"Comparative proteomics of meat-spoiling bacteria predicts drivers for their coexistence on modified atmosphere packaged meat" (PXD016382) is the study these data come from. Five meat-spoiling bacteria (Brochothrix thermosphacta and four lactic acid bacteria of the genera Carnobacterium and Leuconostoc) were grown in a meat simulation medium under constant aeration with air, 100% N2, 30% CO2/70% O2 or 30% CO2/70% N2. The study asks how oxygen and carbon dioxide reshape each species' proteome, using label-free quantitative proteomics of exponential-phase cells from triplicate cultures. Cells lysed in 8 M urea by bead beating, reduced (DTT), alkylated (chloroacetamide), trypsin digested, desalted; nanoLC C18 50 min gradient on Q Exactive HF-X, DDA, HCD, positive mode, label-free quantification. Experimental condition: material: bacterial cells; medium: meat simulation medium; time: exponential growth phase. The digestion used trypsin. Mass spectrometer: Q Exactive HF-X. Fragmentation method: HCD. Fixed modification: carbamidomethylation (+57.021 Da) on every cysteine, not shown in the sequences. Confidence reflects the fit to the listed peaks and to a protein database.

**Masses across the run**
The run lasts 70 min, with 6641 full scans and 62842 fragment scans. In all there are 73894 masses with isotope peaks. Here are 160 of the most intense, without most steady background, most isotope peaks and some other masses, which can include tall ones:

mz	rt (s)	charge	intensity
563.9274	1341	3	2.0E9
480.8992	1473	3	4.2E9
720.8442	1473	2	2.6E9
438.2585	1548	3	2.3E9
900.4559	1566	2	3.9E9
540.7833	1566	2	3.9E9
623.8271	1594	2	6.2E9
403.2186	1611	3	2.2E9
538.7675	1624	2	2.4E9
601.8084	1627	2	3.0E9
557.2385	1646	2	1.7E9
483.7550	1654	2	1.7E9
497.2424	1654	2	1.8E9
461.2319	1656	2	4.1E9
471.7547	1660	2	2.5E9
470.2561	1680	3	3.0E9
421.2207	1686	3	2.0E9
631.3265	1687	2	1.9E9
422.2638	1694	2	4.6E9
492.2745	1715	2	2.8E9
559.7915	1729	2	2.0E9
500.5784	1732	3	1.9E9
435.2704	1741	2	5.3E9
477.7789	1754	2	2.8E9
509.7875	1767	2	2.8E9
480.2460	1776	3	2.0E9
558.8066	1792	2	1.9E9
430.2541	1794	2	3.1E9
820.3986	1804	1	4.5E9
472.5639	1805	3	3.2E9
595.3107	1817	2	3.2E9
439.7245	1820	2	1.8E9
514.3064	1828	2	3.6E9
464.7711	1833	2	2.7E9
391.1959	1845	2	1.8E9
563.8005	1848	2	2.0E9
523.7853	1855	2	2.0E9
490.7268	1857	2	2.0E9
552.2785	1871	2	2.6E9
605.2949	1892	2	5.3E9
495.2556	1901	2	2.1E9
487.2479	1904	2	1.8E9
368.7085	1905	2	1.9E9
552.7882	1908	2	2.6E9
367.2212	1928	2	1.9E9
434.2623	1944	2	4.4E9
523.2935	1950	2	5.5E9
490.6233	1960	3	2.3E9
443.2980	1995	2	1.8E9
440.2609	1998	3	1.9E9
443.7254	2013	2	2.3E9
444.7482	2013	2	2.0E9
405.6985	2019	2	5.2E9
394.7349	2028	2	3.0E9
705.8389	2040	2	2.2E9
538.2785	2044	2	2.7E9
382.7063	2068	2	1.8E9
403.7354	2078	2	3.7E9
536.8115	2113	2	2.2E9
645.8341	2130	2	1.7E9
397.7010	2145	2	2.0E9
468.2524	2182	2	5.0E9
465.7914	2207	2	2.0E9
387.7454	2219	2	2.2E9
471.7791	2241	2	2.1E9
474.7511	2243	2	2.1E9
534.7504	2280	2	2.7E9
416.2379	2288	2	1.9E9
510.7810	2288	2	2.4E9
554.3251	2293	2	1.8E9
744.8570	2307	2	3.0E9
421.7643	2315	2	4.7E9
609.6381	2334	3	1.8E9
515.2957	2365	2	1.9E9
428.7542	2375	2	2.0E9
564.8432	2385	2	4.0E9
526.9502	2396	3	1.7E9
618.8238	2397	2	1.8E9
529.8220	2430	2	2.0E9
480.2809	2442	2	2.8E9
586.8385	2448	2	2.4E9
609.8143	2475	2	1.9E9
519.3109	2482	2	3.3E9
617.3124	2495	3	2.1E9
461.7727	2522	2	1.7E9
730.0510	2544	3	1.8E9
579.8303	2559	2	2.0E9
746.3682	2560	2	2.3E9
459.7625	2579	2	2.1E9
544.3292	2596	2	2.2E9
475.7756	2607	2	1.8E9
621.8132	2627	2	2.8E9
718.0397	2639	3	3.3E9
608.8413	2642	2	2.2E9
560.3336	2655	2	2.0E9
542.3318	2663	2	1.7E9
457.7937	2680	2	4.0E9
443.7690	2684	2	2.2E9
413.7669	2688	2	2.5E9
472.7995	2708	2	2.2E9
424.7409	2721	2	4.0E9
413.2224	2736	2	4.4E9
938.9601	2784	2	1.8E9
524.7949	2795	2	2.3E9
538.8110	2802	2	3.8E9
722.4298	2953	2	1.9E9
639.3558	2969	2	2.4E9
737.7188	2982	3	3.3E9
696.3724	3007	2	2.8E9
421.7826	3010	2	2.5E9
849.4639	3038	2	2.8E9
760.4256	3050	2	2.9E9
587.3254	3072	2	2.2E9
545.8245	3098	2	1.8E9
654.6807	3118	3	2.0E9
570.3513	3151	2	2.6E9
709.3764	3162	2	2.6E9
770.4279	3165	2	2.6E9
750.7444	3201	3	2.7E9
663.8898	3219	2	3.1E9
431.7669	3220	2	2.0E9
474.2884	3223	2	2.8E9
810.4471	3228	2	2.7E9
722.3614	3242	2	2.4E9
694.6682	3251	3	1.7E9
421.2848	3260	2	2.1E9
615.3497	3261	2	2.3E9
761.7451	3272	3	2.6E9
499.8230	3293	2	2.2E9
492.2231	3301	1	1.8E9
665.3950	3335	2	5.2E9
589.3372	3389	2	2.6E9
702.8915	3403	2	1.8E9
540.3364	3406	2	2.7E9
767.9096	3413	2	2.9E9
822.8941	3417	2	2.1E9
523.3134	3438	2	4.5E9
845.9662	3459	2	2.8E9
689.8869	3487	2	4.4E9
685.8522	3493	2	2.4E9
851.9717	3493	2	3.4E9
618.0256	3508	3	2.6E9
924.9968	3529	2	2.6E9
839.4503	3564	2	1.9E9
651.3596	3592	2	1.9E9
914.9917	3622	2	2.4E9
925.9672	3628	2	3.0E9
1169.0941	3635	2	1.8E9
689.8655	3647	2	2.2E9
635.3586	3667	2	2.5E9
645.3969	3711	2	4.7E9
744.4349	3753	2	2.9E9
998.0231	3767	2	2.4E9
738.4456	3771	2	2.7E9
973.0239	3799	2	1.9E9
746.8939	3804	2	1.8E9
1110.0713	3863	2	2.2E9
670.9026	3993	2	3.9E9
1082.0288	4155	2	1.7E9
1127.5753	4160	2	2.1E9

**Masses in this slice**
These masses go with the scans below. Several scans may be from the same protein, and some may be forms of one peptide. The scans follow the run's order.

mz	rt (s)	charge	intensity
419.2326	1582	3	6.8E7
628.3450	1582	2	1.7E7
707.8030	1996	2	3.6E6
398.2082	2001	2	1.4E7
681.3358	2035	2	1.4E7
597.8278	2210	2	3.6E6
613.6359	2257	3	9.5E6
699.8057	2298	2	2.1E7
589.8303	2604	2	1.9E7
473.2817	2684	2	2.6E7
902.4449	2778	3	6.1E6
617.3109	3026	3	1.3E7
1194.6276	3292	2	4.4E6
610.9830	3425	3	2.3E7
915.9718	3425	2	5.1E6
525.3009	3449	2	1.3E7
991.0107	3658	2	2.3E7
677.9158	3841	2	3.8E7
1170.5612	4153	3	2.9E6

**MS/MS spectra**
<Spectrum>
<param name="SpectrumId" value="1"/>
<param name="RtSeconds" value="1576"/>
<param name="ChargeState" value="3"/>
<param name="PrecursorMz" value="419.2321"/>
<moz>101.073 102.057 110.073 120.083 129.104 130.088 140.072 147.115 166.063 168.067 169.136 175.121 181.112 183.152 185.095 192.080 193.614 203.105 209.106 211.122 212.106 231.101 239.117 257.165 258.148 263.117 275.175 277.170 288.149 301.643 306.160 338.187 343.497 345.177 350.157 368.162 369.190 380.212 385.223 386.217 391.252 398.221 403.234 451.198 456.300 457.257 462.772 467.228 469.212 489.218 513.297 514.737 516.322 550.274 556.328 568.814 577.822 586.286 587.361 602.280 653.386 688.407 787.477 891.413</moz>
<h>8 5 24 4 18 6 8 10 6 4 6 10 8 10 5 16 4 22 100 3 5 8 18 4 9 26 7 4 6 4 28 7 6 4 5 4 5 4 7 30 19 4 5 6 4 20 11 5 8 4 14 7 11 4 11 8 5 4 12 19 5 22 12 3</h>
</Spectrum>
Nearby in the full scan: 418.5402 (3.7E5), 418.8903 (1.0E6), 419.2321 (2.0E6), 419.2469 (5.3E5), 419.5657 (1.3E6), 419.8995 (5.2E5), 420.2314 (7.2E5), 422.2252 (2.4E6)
Peak assignments: Imm-H (110.073), a2 (203.105), y6 (688.407), y1-H2O (129.104), y9++ (513.297), y7 (787.477), y5 (587.361), y4 (516.322), y8++ (462.772), y1 (147.115), y2-NH3 (258.148), b4 (469.212), Imm-Q (101.073), b2 (231.101), y10-H2O++ (568.814), y2 (275.175), y3-H2O (385.223), internal THV (338.187), y1-NH3 (130.088), b4-H2O (451.198), Imm-E (102.057), y10++ (577.822), y3 (403.234), internal ETHV (467.228), b5-H2O (550.274), internal ETH (368.162), y2-H2O (257.165)
Call: TETHVTALQQK
Certainty: almost certain, 99%
Protein: DNA repair protein RecN (recN, A0AAW9JNX6)
Probably mixed in: RPGSM(+15.99)GPVAPNR (3+, m/z 418.89): y1 (175.121), y3 (386.217), b4 (398.221), y4 (457.257), y5 (556.328), b6 (602.280), y6 (653.386)

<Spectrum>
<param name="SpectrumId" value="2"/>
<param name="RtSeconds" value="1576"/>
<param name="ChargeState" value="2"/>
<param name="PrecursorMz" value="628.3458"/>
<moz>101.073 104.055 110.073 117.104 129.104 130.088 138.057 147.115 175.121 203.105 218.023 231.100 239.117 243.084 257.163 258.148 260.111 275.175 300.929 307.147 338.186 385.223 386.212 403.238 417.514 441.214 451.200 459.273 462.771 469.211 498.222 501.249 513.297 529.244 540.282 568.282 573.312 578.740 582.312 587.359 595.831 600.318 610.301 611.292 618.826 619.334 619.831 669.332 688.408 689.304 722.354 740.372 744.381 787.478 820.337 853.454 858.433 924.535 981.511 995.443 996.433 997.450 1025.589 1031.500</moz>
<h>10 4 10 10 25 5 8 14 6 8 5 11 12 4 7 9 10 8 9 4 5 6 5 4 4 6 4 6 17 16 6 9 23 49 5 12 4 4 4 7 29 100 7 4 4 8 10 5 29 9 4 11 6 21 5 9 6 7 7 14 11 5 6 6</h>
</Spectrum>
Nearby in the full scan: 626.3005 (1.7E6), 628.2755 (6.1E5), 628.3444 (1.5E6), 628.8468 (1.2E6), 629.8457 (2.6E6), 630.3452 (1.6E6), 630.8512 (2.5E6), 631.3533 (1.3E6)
The same neutral mass as scan 1, at another charge and at about the same time. The peaks in common include that scan's y1, y2, y3, y5, y6, y7, y8++ and y9++.
Peak assignments: y6 (688.408), y1-H2O (129.104), y9++ (513.297), y7 (787.478), y8++ (462.771), b4 (469.211), y1 (147.115), b5 (568.282), b7 (740.372), b2 (231.100), Imm-Q (101.073), Imm-H (110.073), p-NH3++ (619.831), y2-NH3 (258.148), b8 (853.454), p-H2O++ (619.334), a2 (203.105), y2 (275.175), y2-H2O (257.163), y5 (587.359), b9 (981.511), y8 (924.535), y9 (1025.589), y3-H2O (385.223), a4 (441.214), internal THV (338.186), y1-NH3 (130.088), a5 (540.282), b6 (669.332), y3-NH3 (386.212), b4-H2O (451.200), b7-H2O (722.354), y3 (403.238)
Call: TETHVTALQQK
Certainty: almost certain, 99%
Protein: DNA repair protein RecN (recN, A0AAW9JNX6)

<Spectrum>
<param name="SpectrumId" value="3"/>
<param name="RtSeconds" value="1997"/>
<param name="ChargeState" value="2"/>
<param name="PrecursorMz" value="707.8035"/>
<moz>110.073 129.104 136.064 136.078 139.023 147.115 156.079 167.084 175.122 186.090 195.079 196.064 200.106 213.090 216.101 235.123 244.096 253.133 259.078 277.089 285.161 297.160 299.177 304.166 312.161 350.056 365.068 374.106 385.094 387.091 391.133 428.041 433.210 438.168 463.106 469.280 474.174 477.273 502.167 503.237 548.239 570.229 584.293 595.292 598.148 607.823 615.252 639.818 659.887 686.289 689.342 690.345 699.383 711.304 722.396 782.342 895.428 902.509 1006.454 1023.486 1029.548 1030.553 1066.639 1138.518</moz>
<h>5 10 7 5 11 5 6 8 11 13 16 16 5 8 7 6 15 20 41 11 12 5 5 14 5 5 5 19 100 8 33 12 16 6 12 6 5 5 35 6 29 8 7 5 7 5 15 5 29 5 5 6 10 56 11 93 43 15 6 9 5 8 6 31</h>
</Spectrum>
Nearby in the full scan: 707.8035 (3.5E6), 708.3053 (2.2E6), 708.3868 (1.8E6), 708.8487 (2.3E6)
Peak assignments: y6 (782.342), y5 (711.304), y7 (895.428), b2-H2O (259.078), b4-H2O (502.167), internal M(+15.99)DQ (391.133), y9 (1138.518), y4 (548.239), b3-H2O (374.106), y3 (433.210), b5-H2O (615.252), internal DQ (244.096), y2 (304.166), b2 (277.089), y1 (175.122), y8 (1023.486), b2-CH4SO (213.090), internal DQ-CO (216.101), y8-NH3 (1006.454), Imm-Y (136.078), b6-H2O (686.289)
Call: EM(+15.99)DQLAYDEER
Certainty: almost certain, 99%
Protein: DNA repair protein RecN (recN, A0AAW9JNX6)

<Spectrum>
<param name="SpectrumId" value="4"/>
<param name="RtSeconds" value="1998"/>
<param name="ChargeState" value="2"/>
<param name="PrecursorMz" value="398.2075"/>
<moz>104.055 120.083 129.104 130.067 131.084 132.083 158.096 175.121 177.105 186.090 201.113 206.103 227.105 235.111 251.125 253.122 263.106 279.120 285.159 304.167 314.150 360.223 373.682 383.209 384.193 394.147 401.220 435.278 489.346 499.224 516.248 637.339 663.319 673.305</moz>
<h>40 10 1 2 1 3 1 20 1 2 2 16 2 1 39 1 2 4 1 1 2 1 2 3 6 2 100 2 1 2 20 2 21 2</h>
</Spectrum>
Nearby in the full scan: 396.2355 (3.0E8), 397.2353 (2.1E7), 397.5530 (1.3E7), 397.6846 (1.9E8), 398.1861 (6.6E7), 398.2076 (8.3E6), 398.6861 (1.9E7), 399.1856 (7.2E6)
Peak assignments: y1 (175.121), Imm-F (120.083), y5 (637.339), y3 (435.278), a2 (131.084)
Call: ASSDFIR
Certainty: highly likely, 90%
Protein: DNA repair protein RecN (recN, A0AAW9JNX6)

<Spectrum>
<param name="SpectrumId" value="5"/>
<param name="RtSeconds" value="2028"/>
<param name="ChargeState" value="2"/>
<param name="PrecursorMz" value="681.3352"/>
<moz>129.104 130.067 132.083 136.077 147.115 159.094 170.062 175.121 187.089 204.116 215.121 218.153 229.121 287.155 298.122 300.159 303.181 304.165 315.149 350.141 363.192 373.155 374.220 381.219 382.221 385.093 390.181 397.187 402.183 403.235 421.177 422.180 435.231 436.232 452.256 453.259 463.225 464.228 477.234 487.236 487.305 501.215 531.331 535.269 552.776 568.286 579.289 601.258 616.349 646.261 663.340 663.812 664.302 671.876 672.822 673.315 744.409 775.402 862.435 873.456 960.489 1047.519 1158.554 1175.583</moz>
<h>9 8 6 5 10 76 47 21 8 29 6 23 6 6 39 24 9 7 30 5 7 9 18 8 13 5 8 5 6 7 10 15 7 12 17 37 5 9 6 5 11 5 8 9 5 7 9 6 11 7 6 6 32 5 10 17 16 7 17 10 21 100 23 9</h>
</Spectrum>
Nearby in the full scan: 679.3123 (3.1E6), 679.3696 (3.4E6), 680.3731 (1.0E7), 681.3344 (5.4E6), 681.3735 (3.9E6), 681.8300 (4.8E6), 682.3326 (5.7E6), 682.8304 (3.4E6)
Peak assignments: y9 (1047.519), Imm-W (159.094), b2-NH3 (298.122), b2 (315.149), y10-NH3 (1158.554), y8 (960.489), y1 (175.121), y3 (374.220), y6 (744.409), y4 (487.305), y5 (616.349), p-NH3++ (672.822), y7 (873.456), y10 (1175.583), y2 (303.181), y10-H2O++ (579.289), a2 (287.155), b3 (402.183)
Call: WQSSEQELAQR
Certainty: almost certain, 99%
Protein: DNA repair protein RecN (recN, A0AAW9JNX6)

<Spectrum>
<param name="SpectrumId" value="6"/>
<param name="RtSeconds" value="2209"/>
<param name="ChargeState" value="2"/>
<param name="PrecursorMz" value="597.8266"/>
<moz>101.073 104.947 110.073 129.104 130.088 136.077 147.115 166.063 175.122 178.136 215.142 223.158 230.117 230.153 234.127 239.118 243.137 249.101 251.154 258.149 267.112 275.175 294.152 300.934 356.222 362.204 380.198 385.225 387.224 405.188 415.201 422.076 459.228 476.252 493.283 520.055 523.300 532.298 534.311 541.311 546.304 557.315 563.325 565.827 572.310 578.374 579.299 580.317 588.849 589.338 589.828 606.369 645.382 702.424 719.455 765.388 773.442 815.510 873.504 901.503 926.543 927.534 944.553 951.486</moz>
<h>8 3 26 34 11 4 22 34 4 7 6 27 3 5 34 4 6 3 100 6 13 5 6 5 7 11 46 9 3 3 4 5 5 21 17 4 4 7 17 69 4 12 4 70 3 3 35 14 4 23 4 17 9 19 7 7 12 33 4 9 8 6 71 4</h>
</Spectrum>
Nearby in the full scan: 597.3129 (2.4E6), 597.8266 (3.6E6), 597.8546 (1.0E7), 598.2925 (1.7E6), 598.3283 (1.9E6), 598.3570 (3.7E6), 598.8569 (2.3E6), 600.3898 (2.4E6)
Peak assignments: p-CH4SO++ (565.827), y1-H2O (129.104), y1 (147.115), b6 (773.442), y1-NH3 (130.088), b5 (645.382), b7 (901.503), b3 (385.225), Imm-Q (101.073), b4 (532.298), y2 (294.152), y2-CH4SO (230.153), a7 (873.504), y3-NH3 (405.188), b6++ (387.224)
Call: RLDFIQQM(+15.99)K
Certainty: highly likely, 90%
Protein: DNA repair protein RecN (recN, A0AAW9JNX6)
Probably mixed in: LHELLINSQK (2+, m/z 597.85): b2 (251.154), y2 (275.175), b3 (380.198), y4 (476.252), b4 (493.283), y5 (589.338), b5 (606.369), y6 (702.424), b6 (719.455), y7 (815.510), y8 (944.553)

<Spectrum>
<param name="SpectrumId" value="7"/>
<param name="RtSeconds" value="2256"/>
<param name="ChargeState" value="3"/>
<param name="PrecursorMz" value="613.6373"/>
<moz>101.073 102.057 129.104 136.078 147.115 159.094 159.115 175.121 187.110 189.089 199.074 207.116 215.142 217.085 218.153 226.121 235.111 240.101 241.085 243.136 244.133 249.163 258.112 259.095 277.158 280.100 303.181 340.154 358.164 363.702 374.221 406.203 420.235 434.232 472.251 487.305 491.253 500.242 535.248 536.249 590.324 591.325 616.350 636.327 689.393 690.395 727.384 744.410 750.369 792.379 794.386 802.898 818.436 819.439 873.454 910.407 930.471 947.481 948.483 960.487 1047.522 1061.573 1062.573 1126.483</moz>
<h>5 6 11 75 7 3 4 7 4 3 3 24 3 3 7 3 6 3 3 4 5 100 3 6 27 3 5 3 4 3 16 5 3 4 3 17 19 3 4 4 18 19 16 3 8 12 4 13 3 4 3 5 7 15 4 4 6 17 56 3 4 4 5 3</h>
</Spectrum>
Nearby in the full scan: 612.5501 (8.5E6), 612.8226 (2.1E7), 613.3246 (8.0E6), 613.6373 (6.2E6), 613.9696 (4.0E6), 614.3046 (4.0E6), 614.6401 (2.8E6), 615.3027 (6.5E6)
Compared with scan 5, the neutral mass is about 477.23 Da heavier. The peaks in common include that scan's y2, y3, y4, y5, y6, y7, y8 and y9. Moved by the same mass: scan 5's b2 to 792.379 (b6 here).
Peak assignments: Imm-Y (136.078), a2 (207.116), y4 (487.305), y3 (374.221), y5 (616.350), y6 (744.410), y1 (175.121), Imm-E (102.057), b2 (235.111), y13++ (802.898), y2 (303.181), Imm-Q (101.073), y7 (873.454), y9 (1047.522), y6-NH3 (727.384), b6 (792.379), y6-H2O++ (363.702), y8 (960.487), Imm-W (159.094), internal EQEL (500.242), y13-NH3++ (794.386)
Call: AYDKWQSSEQELAQR
Certainty: almost certain, 99%
Protein: DNA repair protein RecN (recN, A0AAW9JNX6)
Probably mixed in: YIEEVVGSEAK (2+, m/z 612.32): y1 (147.115), y2 (218.153), b2 (277.158), b3 (406.203), y4 (434.232), y5 (491.253), b4 (535.248), y6 (590.324), y7 (689.393), y8 (818.436), y9 (947.481)

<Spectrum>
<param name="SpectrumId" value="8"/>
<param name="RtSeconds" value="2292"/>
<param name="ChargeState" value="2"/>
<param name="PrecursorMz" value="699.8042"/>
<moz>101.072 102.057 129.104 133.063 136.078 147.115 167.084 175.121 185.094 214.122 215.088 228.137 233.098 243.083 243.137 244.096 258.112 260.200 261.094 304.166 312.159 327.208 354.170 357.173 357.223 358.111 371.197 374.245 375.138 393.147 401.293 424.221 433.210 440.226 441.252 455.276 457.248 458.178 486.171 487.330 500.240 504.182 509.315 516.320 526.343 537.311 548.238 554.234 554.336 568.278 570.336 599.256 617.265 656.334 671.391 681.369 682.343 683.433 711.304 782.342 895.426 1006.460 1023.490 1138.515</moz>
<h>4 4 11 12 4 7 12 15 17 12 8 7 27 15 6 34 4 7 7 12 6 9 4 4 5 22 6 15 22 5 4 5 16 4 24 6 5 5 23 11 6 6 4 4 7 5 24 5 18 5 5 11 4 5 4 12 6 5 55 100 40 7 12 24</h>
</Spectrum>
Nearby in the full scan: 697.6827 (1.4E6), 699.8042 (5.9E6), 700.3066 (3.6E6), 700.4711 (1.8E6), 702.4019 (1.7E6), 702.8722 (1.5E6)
Against scan 3, this peptide measures about 16.00 Da lighter. Shared peaks include that scan's y2, y3, y4, y5, y6, y7, y8 and y9. Moved by the same mass: scan 3's b2 to 261.094.
Peak assignments: y6 (782.342), y5 (711.304), y7 (895.426), internal DQ (244.096), a2 (233.098), y4 (548.238), y9 (1138.515), b4-H2O (486.171), internal MDQ (375.138), b3-H2O (358.111), y3 (433.210), y1 (175.121), b2-H2O (243.083), y8 (1023.490), y2 (304.166), b5-H2O (599.256), b2 (261.094), y8-NH3 (1006.460), b4 (504.182), a1 (102.057), b5 (617.265), Imm-Q (101.072), Imm-Y (136.078)
Call: EMDQLAYDEER
Certainty: almost certain, 99%
Protein: DNA repair protein RecN (recN, A0AAW9JNX6)

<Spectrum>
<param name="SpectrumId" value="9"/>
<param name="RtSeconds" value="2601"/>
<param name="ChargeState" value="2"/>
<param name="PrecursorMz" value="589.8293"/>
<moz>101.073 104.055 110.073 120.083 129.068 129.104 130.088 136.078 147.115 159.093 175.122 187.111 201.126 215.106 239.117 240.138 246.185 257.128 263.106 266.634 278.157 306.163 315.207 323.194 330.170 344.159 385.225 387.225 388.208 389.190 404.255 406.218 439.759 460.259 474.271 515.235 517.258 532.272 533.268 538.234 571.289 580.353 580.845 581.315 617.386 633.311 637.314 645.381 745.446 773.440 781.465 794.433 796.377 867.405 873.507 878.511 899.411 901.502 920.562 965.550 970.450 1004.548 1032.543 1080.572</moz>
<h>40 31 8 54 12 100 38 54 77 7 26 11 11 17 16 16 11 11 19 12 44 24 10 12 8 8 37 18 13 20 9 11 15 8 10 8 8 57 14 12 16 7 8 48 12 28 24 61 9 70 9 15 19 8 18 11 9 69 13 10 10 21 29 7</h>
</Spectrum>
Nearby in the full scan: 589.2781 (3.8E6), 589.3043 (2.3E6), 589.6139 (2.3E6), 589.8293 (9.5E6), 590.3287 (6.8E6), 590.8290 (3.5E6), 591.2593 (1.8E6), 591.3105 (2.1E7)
Relative to scan 6, this peptide measures about 15.99 Da lighter. Recurring here: that scan's b3, b5, b6, b6++, b7 and y1. Shifted by that mass: scan 6's y2 to 278.157.
Peak assignments: y1-H2O (129.104), y1 (147.115), b6 (773.440), b7 (901.502), b5 (645.381), Imm-F (120.083), p-NH3++ (581.315), y2 (278.157), Imm-Q (101.073), y1-NH3 (130.088), b3 (385.225), Imm-M (104.055), b8 (1032.543), a8 (1004.548), y3-NH3 (389.190), internal DF (263.106), b6++ (387.225), a7 (873.507), y6 (794.433), y3-H2O (388.208), a5 (617.386), b5++ (323.194), y3 (406.218), internal QQ (257.128), a6 (745.446)
Call: RLDFIQQMK
Certainty: almost certain, 99%
Protein: DNA repair protein RecN (recN, A0AAW9JNX6)
Probably mixed in: THNQGVFDAYTPEMR (3+, m/z 589.28): y1 (175.122), b2 (239.117), y2 (306.163), y5 (633.311), b6 (637.314), y6 (796.377), b8 (899.411), b9 (970.450)

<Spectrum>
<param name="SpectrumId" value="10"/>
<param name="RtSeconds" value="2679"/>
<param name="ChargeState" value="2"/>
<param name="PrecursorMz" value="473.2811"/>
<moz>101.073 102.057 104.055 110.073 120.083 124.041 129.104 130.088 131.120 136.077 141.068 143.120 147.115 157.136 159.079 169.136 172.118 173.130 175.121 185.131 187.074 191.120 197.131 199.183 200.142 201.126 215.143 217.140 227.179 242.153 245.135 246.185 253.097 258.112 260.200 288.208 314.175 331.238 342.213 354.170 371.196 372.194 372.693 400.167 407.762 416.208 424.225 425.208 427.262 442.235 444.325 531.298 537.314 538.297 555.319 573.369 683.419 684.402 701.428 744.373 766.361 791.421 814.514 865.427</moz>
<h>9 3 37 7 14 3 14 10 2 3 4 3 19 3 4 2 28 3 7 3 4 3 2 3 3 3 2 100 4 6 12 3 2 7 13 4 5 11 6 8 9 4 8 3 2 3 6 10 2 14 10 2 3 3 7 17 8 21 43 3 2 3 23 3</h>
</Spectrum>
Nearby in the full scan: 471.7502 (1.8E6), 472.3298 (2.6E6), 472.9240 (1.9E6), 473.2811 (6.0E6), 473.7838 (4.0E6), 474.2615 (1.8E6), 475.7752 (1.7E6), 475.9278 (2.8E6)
Peak assignments: a2 (217.140), y6 (701.428), Imm-M (104.055), y7 (814.514), y6-NH3 (684.402), y1 (147.115), y5 (573.369), y1-H2O (129.104), internal QELA (442.235), y2 (260.200), b2 (245.135), y3 (331.238), y1-NH3 (130.088), y4 (444.325), internal LQE (371.196), Imm-Q (101.073), y6-H2O (683.419), internal QE (258.112), y6-H2O++ (342.213), internal LQ (242.153), internal ELA (314.175), internal LA (185.131), internal LA-CO (157.136), Imm-E (102.057), y7++ (407.762), internal ELAI (427.262)
Call: MLQELAIK
Certainty: almost certain, 99%
Protein: DNA repair protein RecN (recN, A0AAW9JNX6)

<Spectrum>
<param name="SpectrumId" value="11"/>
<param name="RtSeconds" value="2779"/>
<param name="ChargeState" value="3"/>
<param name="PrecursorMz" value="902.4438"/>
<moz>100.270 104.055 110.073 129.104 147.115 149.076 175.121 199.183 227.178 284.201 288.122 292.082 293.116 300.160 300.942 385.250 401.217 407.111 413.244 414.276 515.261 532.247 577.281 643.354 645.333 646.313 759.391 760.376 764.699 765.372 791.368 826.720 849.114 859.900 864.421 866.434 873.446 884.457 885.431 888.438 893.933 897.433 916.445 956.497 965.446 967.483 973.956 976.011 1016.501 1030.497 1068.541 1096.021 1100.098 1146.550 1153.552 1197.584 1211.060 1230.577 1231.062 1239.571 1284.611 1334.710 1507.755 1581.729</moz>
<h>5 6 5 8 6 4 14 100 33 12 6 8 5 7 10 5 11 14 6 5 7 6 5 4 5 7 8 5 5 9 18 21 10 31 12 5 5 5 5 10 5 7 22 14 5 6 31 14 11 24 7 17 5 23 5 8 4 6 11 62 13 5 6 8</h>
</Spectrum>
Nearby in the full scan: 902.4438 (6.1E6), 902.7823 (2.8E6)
Peak assignments: a2 (199.183), y21++ (1239.571), b2 (227.178), y14++ (859.900), y16++ (973.956), y17++ (1030.497), y19++ (1146.550), y15++ (916.445), y21+++ (826.720), y13++ (791.368), y18++ (1096.021), y1 (175.121), b3 (284.201), y21-NH3++ (1231.062), y8 (1016.501), y3 (401.217), y7 (888.438), y13 (1581.729), y6 (759.391), y4 (515.261), internal IGE (300.160), y5 (646.313), internal GET (288.122), y21-H2O++ (1230.577), b4 (413.244), Imm-M (104.055), y9++ (577.281), y16-NH3++ (965.446), b8 (873.446), y9 (1153.552), b6 (645.333), Imm-H (110.073), a4 (385.250), y20++ (1211.060)
Call: LIGETMIDIHGQNEHQELMNPER as its M+1 isotope
Certainty: almost certain, 99%
Protein: DNA repair protein RecN (recN, A0AAW9JNX6)

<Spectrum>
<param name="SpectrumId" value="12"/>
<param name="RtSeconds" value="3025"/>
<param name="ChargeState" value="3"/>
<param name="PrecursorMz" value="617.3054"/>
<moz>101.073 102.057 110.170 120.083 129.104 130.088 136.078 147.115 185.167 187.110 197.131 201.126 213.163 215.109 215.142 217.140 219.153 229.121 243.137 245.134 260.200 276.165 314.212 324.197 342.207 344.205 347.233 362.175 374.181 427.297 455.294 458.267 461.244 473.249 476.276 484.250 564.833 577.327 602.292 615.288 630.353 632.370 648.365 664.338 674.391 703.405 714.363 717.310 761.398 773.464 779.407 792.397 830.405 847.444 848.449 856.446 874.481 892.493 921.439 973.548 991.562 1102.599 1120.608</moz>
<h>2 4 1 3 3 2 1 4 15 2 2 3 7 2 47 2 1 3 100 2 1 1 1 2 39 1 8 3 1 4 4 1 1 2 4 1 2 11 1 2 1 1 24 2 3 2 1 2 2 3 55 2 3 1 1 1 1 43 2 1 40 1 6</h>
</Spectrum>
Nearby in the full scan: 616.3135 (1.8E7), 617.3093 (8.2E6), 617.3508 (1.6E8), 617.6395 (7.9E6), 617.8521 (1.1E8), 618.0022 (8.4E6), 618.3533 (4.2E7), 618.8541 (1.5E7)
Peak assignments: Imm-E (102.057), y1 (147.115), y1-H2O (129.104), y6 (830.405), Imm-Q (101.073), b7 (792.397), b6 (664.338), y5 (717.310), y1-NH3 (130.088), b8 (921.439), y4 (602.292), Imm-Y (136.078)
Call: KYGESVQEVLDYYEK
Certainty: highly likely, 90%
Protein: DNA repair protein RecN (recN, A0AAW9JNX6)
Probably mixed in: LEVIMATESLK (2+, m/z 617.35): b2 (243.137), y2 (260.200), b3 (342.207), y3 (347.233), b4 (455.294), y4 (476.276), y5 (577.327), y6 (648.365), y7 (779.407), y8 (892.493), y9 (991.562), y10 (1120.608)

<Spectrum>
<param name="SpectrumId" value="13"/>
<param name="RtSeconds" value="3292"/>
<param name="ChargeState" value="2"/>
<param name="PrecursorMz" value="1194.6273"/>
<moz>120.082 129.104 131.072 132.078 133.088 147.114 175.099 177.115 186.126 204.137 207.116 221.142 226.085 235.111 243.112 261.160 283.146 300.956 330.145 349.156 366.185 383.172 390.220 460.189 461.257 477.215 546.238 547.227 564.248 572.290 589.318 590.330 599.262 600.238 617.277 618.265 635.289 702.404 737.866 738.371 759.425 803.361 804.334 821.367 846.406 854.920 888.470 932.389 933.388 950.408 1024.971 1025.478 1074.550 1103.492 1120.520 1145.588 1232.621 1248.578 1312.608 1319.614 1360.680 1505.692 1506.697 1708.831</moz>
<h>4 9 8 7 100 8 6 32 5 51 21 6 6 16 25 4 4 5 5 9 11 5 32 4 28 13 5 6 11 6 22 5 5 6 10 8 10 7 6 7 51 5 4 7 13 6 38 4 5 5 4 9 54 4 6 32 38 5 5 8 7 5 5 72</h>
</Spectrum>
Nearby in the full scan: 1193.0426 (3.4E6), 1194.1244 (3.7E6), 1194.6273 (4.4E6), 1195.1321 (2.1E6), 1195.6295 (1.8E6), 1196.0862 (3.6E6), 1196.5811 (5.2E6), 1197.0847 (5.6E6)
Peak assignments: none
Call: unassigned

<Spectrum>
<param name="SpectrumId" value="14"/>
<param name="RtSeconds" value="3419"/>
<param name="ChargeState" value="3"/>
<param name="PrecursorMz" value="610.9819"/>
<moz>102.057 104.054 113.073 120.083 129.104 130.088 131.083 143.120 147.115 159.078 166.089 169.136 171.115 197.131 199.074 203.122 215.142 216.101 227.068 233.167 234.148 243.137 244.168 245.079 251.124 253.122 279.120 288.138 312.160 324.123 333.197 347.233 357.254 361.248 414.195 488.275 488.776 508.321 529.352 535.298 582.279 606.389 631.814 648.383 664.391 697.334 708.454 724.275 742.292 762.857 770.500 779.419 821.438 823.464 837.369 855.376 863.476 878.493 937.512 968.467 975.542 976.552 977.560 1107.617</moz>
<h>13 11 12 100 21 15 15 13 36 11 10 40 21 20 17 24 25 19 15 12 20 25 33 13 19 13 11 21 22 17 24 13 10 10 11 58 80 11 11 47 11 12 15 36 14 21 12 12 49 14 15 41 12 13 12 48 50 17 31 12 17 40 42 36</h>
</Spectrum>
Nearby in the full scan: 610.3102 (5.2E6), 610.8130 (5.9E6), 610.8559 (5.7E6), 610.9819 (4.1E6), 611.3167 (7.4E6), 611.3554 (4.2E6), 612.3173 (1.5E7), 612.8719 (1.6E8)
Peak assignments: y8 (863.476), b6 (742.292), b7 (855.376), y5 (535.298), y9 13C (977.560), y9 (976.552), y1 (147.115), y6 (648.383), y1-H2O (129.104), y2 (234.148), y1-NH3 (130.088), a1 (102.057), y3 (347.233), b6-H2O (724.275), b7-H2O (837.369), b8 (968.467), Imm-M (104.054)
Call: ETHMNELISQLGMLSK
Certainty: almost certain, 99%
Protein: DNA repair protein RecN (recN, A0AAW9JNX6)
Probably mixed in: EDPVDFALWK (2+, m/z 610.31): b2 (245.079), y2 (333.197), y5 (664.391), y6 (779.419), y7 (878.493), y8 (975.542)

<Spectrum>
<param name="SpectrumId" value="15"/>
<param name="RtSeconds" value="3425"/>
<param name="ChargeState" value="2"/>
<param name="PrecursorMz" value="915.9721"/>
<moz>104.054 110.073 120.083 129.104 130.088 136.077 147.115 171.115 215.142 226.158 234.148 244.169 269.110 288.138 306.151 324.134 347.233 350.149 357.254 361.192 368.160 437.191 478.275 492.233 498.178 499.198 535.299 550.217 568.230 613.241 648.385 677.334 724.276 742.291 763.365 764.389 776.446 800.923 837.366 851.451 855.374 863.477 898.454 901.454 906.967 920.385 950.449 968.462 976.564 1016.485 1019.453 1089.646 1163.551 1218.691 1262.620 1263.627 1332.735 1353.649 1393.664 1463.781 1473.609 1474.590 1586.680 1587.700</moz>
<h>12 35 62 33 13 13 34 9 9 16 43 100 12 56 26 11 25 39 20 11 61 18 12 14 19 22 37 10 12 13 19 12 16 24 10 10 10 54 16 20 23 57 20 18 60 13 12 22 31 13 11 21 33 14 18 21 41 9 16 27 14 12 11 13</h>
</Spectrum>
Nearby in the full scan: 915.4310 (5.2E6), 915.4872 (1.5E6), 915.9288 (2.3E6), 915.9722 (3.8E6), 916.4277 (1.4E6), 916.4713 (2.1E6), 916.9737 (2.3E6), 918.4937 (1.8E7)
Same neutral mass as scan 14, in a different charge state and at about the same time. Recurring here: scan 14's b8, y1, y2, y3, y5, y6, y8 and y9.
Peak assignments: b3 (368.160), p-H2O++ (906.967), y8 (863.477), y14++ (800.923), y2 (234.148), y12 (1332.735), b3-H2O (350.149), y5 (535.299), Imm-H (110.073), y1 (147.115), y1-H2O (129.104), y9 (976.564), y13 (1463.781), y3 (347.233), b6 (742.291), b7 (855.374), b8 (968.462), b4 (499.198), y10 (1089.646), y15++ (851.451), y6 (648.385), b7-H2O (837.366), b6-H2O (724.276), y11 (1218.691), b5 (613.241), y1-NH3 (130.088), internal HM (269.110), b8-H2O (950.449), Imm-M (104.054), y4 (478.275), b12++ (677.334), y7 (776.446), b12 (1353.649), internal LG (171.115)
Call: ETHMNELISQLGMLSK
Certainty: almost certain, 99%
Protein: DNA repair protein RecN (recN, A0AAW9JNX6)
Probably mixed in: GTFMMVFDHYEDLPK (2+, m/z 915.43): y2 (244.169), b3 (306.151), y3 (357.254), b4 (437.191), b5 (568.230), y6 (764.389), y7 (901.454), y8 (1016.485), y9 (1163.551), y10 (1262.620), y11 (1393.664), b12 (1473.609), b13 (1586.680)

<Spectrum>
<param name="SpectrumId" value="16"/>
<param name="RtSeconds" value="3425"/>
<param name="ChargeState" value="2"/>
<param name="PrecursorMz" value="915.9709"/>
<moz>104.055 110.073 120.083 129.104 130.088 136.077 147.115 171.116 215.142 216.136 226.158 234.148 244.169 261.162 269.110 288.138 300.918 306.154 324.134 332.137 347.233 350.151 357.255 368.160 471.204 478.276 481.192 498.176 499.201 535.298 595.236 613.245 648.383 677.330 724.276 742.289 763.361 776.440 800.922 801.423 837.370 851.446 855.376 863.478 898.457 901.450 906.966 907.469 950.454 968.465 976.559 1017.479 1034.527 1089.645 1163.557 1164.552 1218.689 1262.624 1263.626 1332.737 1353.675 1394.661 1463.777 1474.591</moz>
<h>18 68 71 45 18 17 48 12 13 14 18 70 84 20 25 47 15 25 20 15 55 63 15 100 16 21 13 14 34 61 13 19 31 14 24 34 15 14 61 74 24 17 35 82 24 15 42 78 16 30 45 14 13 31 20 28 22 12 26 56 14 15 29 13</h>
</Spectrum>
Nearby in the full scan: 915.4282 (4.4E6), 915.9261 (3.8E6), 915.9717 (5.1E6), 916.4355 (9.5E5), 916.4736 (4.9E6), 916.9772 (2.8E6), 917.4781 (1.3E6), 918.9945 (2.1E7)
The same precursor as scan 15 and at about the same time. The peaks in common include scan 15's y8, y9, y10, y11, y12, y13, y14++ and y15++.
Peak assignments: b3 (368.160), y8 (863.478), p-H2O++ 13C (907.469), y14++ 13C (801.423), y2 (234.148), Imm-H (110.073), b3-H2O (350.151), y14++ (800.922), y5 (535.298), y12 (1332.737), y3 (347.233), y1 (147.115), y1-H2O (129.104), y9 (976.559), p-H2O++ (906.966), b7 (855.376), b4 (499.201), b6 (742.289), y6 (648.383), y10 (1089.645), b8 (968.465), y13 (1463.777), internal HM (269.110), b7-H2O (837.370), b6-H2O (724.276), y11 (1218.689), y4 (478.276), b5 (613.245), Imm-M (104.055), y1-NH3 (130.088), y15++ (851.446), a4 (471.204), b8-H2O (950.454), b12++ (677.330), y7 (776.440), b12 (1353.675), y2-H2O (216.136), b4-H2O (481.192), b5-H2O (595.236), internal LG (171.116)
Call: ETHMNELISQLGMLSK
Certainty: almost certain, 99%
Protein: DNA repair protein RecN (recN, A0AAW9JNX6)
Probably mixed in: GTFMMVFDHYEDLPK (2+, m/z 915.43): y2 (244.169), y3 (357.255), y7 (901.450), y9 (1163.557), y10 (1262.624)

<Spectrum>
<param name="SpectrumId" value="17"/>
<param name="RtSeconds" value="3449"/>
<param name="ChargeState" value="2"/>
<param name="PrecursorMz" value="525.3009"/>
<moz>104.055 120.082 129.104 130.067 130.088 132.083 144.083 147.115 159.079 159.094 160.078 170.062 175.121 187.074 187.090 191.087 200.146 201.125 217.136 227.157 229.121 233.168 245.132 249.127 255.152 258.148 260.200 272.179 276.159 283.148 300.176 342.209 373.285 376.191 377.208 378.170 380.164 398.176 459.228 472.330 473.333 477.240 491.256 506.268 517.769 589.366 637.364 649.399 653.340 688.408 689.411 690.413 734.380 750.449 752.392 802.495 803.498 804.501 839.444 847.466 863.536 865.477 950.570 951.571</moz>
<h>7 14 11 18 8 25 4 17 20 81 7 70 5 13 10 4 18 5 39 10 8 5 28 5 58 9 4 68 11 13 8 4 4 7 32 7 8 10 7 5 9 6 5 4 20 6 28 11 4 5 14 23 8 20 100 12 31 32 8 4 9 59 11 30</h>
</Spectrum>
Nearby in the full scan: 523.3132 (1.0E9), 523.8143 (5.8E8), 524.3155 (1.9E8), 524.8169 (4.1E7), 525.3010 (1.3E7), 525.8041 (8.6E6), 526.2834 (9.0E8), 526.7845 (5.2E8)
Peak assignments: y6 (750.449), a2 (159.079), y1 (147.115), Imm-F (120.082), b2 (187.074), y1-H2O (129.104), y5 (649.399), y7 (863.536), y1-NH3 (130.088), y2 (260.200), y3 (373.285)
Call: DALTFELLK
Certainty: highly likely, 90%
Protein: DNA repair protein RecN (recN, A0AAW9JNX6)
Probably mixed in: WLDLFTEK (2+, m/z 526.28): y2 (276.159), b2 (300.176), y3 (377.208), y5 (637.364), y6 (752.392), y7 (865.477)

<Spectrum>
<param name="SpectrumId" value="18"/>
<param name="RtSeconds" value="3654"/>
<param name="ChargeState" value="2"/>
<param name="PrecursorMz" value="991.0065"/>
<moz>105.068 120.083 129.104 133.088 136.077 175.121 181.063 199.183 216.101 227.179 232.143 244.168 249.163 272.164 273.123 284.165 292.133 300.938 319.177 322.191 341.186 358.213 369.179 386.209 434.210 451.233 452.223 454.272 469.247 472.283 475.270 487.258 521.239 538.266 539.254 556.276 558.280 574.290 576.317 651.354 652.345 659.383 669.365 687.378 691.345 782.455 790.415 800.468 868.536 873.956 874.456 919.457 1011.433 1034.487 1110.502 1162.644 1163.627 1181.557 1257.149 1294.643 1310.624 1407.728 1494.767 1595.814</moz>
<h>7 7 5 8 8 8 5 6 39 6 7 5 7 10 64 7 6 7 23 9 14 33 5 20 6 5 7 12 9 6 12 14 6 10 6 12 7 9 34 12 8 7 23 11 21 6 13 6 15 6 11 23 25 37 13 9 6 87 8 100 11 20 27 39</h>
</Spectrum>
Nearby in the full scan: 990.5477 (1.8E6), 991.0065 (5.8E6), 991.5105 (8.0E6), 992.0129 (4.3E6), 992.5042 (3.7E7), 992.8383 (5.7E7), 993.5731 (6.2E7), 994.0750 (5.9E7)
Peak assignments: y12 (1294.643), y11 (1181.557), b3 (273.123), y15 (1595.814), b2 (216.101), y10 (1034.487), y6 (576.317), a4 (358.213), y14 (1494.767), y9 (919.457), b7-H2O (669.365), y3 (319.177), y7 (691.345), b4 (386.209), y13 (1407.728), b5 (487.258), y8 (790.415), b6-H2O (556.276), y5 (475.270), y17-H2O++ (874.456), b7 (687.378), internal GIT (272.164), b5-H2O (469.247), b6 (574.290), y1 (175.121), Imm-F (120.083), y2 (232.143), a7 (659.383), b8-H2O (782.455), b8 (800.468), y9-H2O++ (451.233), b4-NH3 (369.179)
Call: SQGITSIIFDEVDTGVSGR
Certainty: almost certain, 99%
Protein: DNA repair protein RecN (recN, A0AAW9JNX6)
Probably mixed in: ILSEDISLVGADAMEDFR (2+, m/z 991.00): b2 (227.179), y2 (322.191), b5 (558.280), y9 (1011.433), y10 (1110.502), y12 (1310.624)

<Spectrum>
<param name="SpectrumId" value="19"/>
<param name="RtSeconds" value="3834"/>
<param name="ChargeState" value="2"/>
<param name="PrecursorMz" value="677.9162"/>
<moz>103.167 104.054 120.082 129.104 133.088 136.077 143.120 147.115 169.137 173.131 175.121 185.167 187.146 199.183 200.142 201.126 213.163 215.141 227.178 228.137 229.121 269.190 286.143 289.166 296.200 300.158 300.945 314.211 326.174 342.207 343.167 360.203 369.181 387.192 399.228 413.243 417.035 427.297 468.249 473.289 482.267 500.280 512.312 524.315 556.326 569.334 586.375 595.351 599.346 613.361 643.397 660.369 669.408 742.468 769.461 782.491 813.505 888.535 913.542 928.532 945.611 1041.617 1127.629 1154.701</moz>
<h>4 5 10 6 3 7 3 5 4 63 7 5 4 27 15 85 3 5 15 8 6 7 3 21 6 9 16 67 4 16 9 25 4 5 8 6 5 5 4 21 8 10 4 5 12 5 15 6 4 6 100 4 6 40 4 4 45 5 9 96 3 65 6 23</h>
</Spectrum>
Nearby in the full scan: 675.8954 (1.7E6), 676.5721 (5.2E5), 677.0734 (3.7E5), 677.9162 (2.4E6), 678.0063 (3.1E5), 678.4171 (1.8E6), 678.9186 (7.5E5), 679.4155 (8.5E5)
Peak assignments: y7 (643.397), y10 (928.532), b2 (201.126), b3 (314.211), y11 (1041.617), a2 (173.131), y9 (813.505), y8 (742.468), internal II-CO (199.183), y4 (360.203), y12 (1154.701), y5 (473.289), y3 (289.166), internal IID (342.207), internal II (227.178), y6 (586.375), internal DAVG (343.167), internal IDA (300.158), internal AVG (228.137), internal IDAV (399.228), y1 (175.121), internal IIDA (413.243), b3-H2O (296.200), b6 (613.361), internal ID (229.121), b6-H2O (595.351), p-NH3++ (669.408), b4 (427.297), b5-H2O (524.315), y11-H2O++ (512.312), b8 (769.461), internal DAV (286.143)
Call: SIIIDAVGLLAGGR
Certainty: almost certain, 99%
Protein: DNA repair protein RecN (recN, A0AAW9JNX6)

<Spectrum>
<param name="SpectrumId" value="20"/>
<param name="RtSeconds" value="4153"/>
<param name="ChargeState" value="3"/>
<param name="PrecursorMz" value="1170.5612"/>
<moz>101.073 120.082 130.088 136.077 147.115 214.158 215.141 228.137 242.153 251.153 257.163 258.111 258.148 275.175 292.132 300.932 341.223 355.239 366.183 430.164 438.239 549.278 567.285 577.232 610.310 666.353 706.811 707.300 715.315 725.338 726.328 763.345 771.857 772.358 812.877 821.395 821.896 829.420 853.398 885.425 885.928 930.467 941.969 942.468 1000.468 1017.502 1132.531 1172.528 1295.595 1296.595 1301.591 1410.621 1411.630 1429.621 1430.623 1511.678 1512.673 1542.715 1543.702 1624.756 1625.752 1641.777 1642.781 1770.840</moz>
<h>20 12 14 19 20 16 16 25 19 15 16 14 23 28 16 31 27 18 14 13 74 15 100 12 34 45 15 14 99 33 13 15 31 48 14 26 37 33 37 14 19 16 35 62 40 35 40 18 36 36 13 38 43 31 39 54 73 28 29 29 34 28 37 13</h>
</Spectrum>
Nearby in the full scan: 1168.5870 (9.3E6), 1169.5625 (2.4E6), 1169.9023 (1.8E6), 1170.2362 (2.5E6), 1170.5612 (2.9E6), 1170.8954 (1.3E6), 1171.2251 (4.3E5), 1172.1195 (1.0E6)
Peak assignments: y4 (567.285), b12++ (715.315), y3 (438.239), y12 13C (1512.673), b16++ 13C (942.468), y12 (1511.678), b13++ 13C (772.358), y5 (666.353), y11 13C (1411.630), b8 (1000.468), y9 (1132.531), b12 13C (1430.623), y11 (1410.621), b14++ 13C (821.896), b14 13C (1642.781), b7 (853.398), y10 13C (1296.595), y10 (1295.595), b16++ (941.969), y8 (1017.502), b5 (610.310), y13 13C (1625.752), b6 (725.338), y6 (829.420), b13++ (771.857), b12 (1429.621), y13 (1624.756), y2 (275.175), b13 (1542.715), b14 (1641.777), internal LVQ (341.223), b14++ (821.395), internal VQ (228.137), y2-NH3 (258.148), y1 (147.115), Imm-Q (101.073), b15++ 13C (885.928), internal QL (242.153), Imm-Y (136.077), internal QLL (355.239), b10 (1172.528), y2-H2O (257.163), y7 (930.467), internal YQ (292.132), internal QL-CO (214.158), internal LT (215.141), b2 (251.153), y4-H2O (549.278), b13-NH3++ (763.345), internal QE (258.111), y13++ (812.877), b3 (366.183), y1-NH3 (130.088), b15++ (885.425), internal GDQE (430.164), Imm-F (120.082)
Call: HLDMLDQFGDQELVQLLTDYDSTYVEYQK as its M+3 isotope
Certainty: more likely than not, 80%
Close rivals: HLDMLDQFGDQELVQ(+0.98)LLTDYDSTYVEYQK as its M+2 isotope - less likely, 15%
The extra dalton could be deamidation or an isotope peak.
Protein: DNA repair protein RecN (recN, A0AAW9JNX6)

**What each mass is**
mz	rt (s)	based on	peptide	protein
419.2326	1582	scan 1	TETHVTALQQK	recN
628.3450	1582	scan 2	TETHVTALQQK	recN
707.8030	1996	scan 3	EM(+15.99)DQLAYDEER	recN
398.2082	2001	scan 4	ASSDFIR	recN
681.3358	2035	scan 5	WQSSEQELAQR	recN
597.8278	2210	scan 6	RLDFIQQM(+15.99)K	recN
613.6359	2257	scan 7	AYDKWQSSEQELAQR	recN
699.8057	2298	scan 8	EMDQLAYDEER	recN
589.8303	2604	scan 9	RLDFIQQMK	recN
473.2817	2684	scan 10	MLQELAIK	recN
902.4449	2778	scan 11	LIGETMIDIHGQNEHQELMNPER as its M+1 isotope	recN
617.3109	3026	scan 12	KYGESVQEVLDYYEK	recN
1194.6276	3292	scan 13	not assigned	-
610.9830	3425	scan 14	ETHMNELISQLGMLSK	recN
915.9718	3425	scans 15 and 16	ETHMNELISQLGMLSK	recN
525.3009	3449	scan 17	DALTFELLK	recN
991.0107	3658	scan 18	SQGITSIIFDEVDTGVSGR	recN
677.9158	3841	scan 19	SIIIDAVGLLAGGR	recN
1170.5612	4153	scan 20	HLDMLDQFGDQELVQLLTDYDSTYVEYQK as its M+3 isotope (uncertain)	recN

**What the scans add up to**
- Scans 1, 2, 3, 4, 5, 6, 7, 8, 9, 10, 11, 12, 14, 15, 16, 17, 18, 19 and 20: 14 peptides of DNA repair protein RecN (recN, A0AAW9JNX6). These scans cover residues 1-8, 36-56, 73-81, 120-171, 175-189, 289-299, 306-314, 316-330, 342-357, 457-475 and 521-531 of its 571 residues.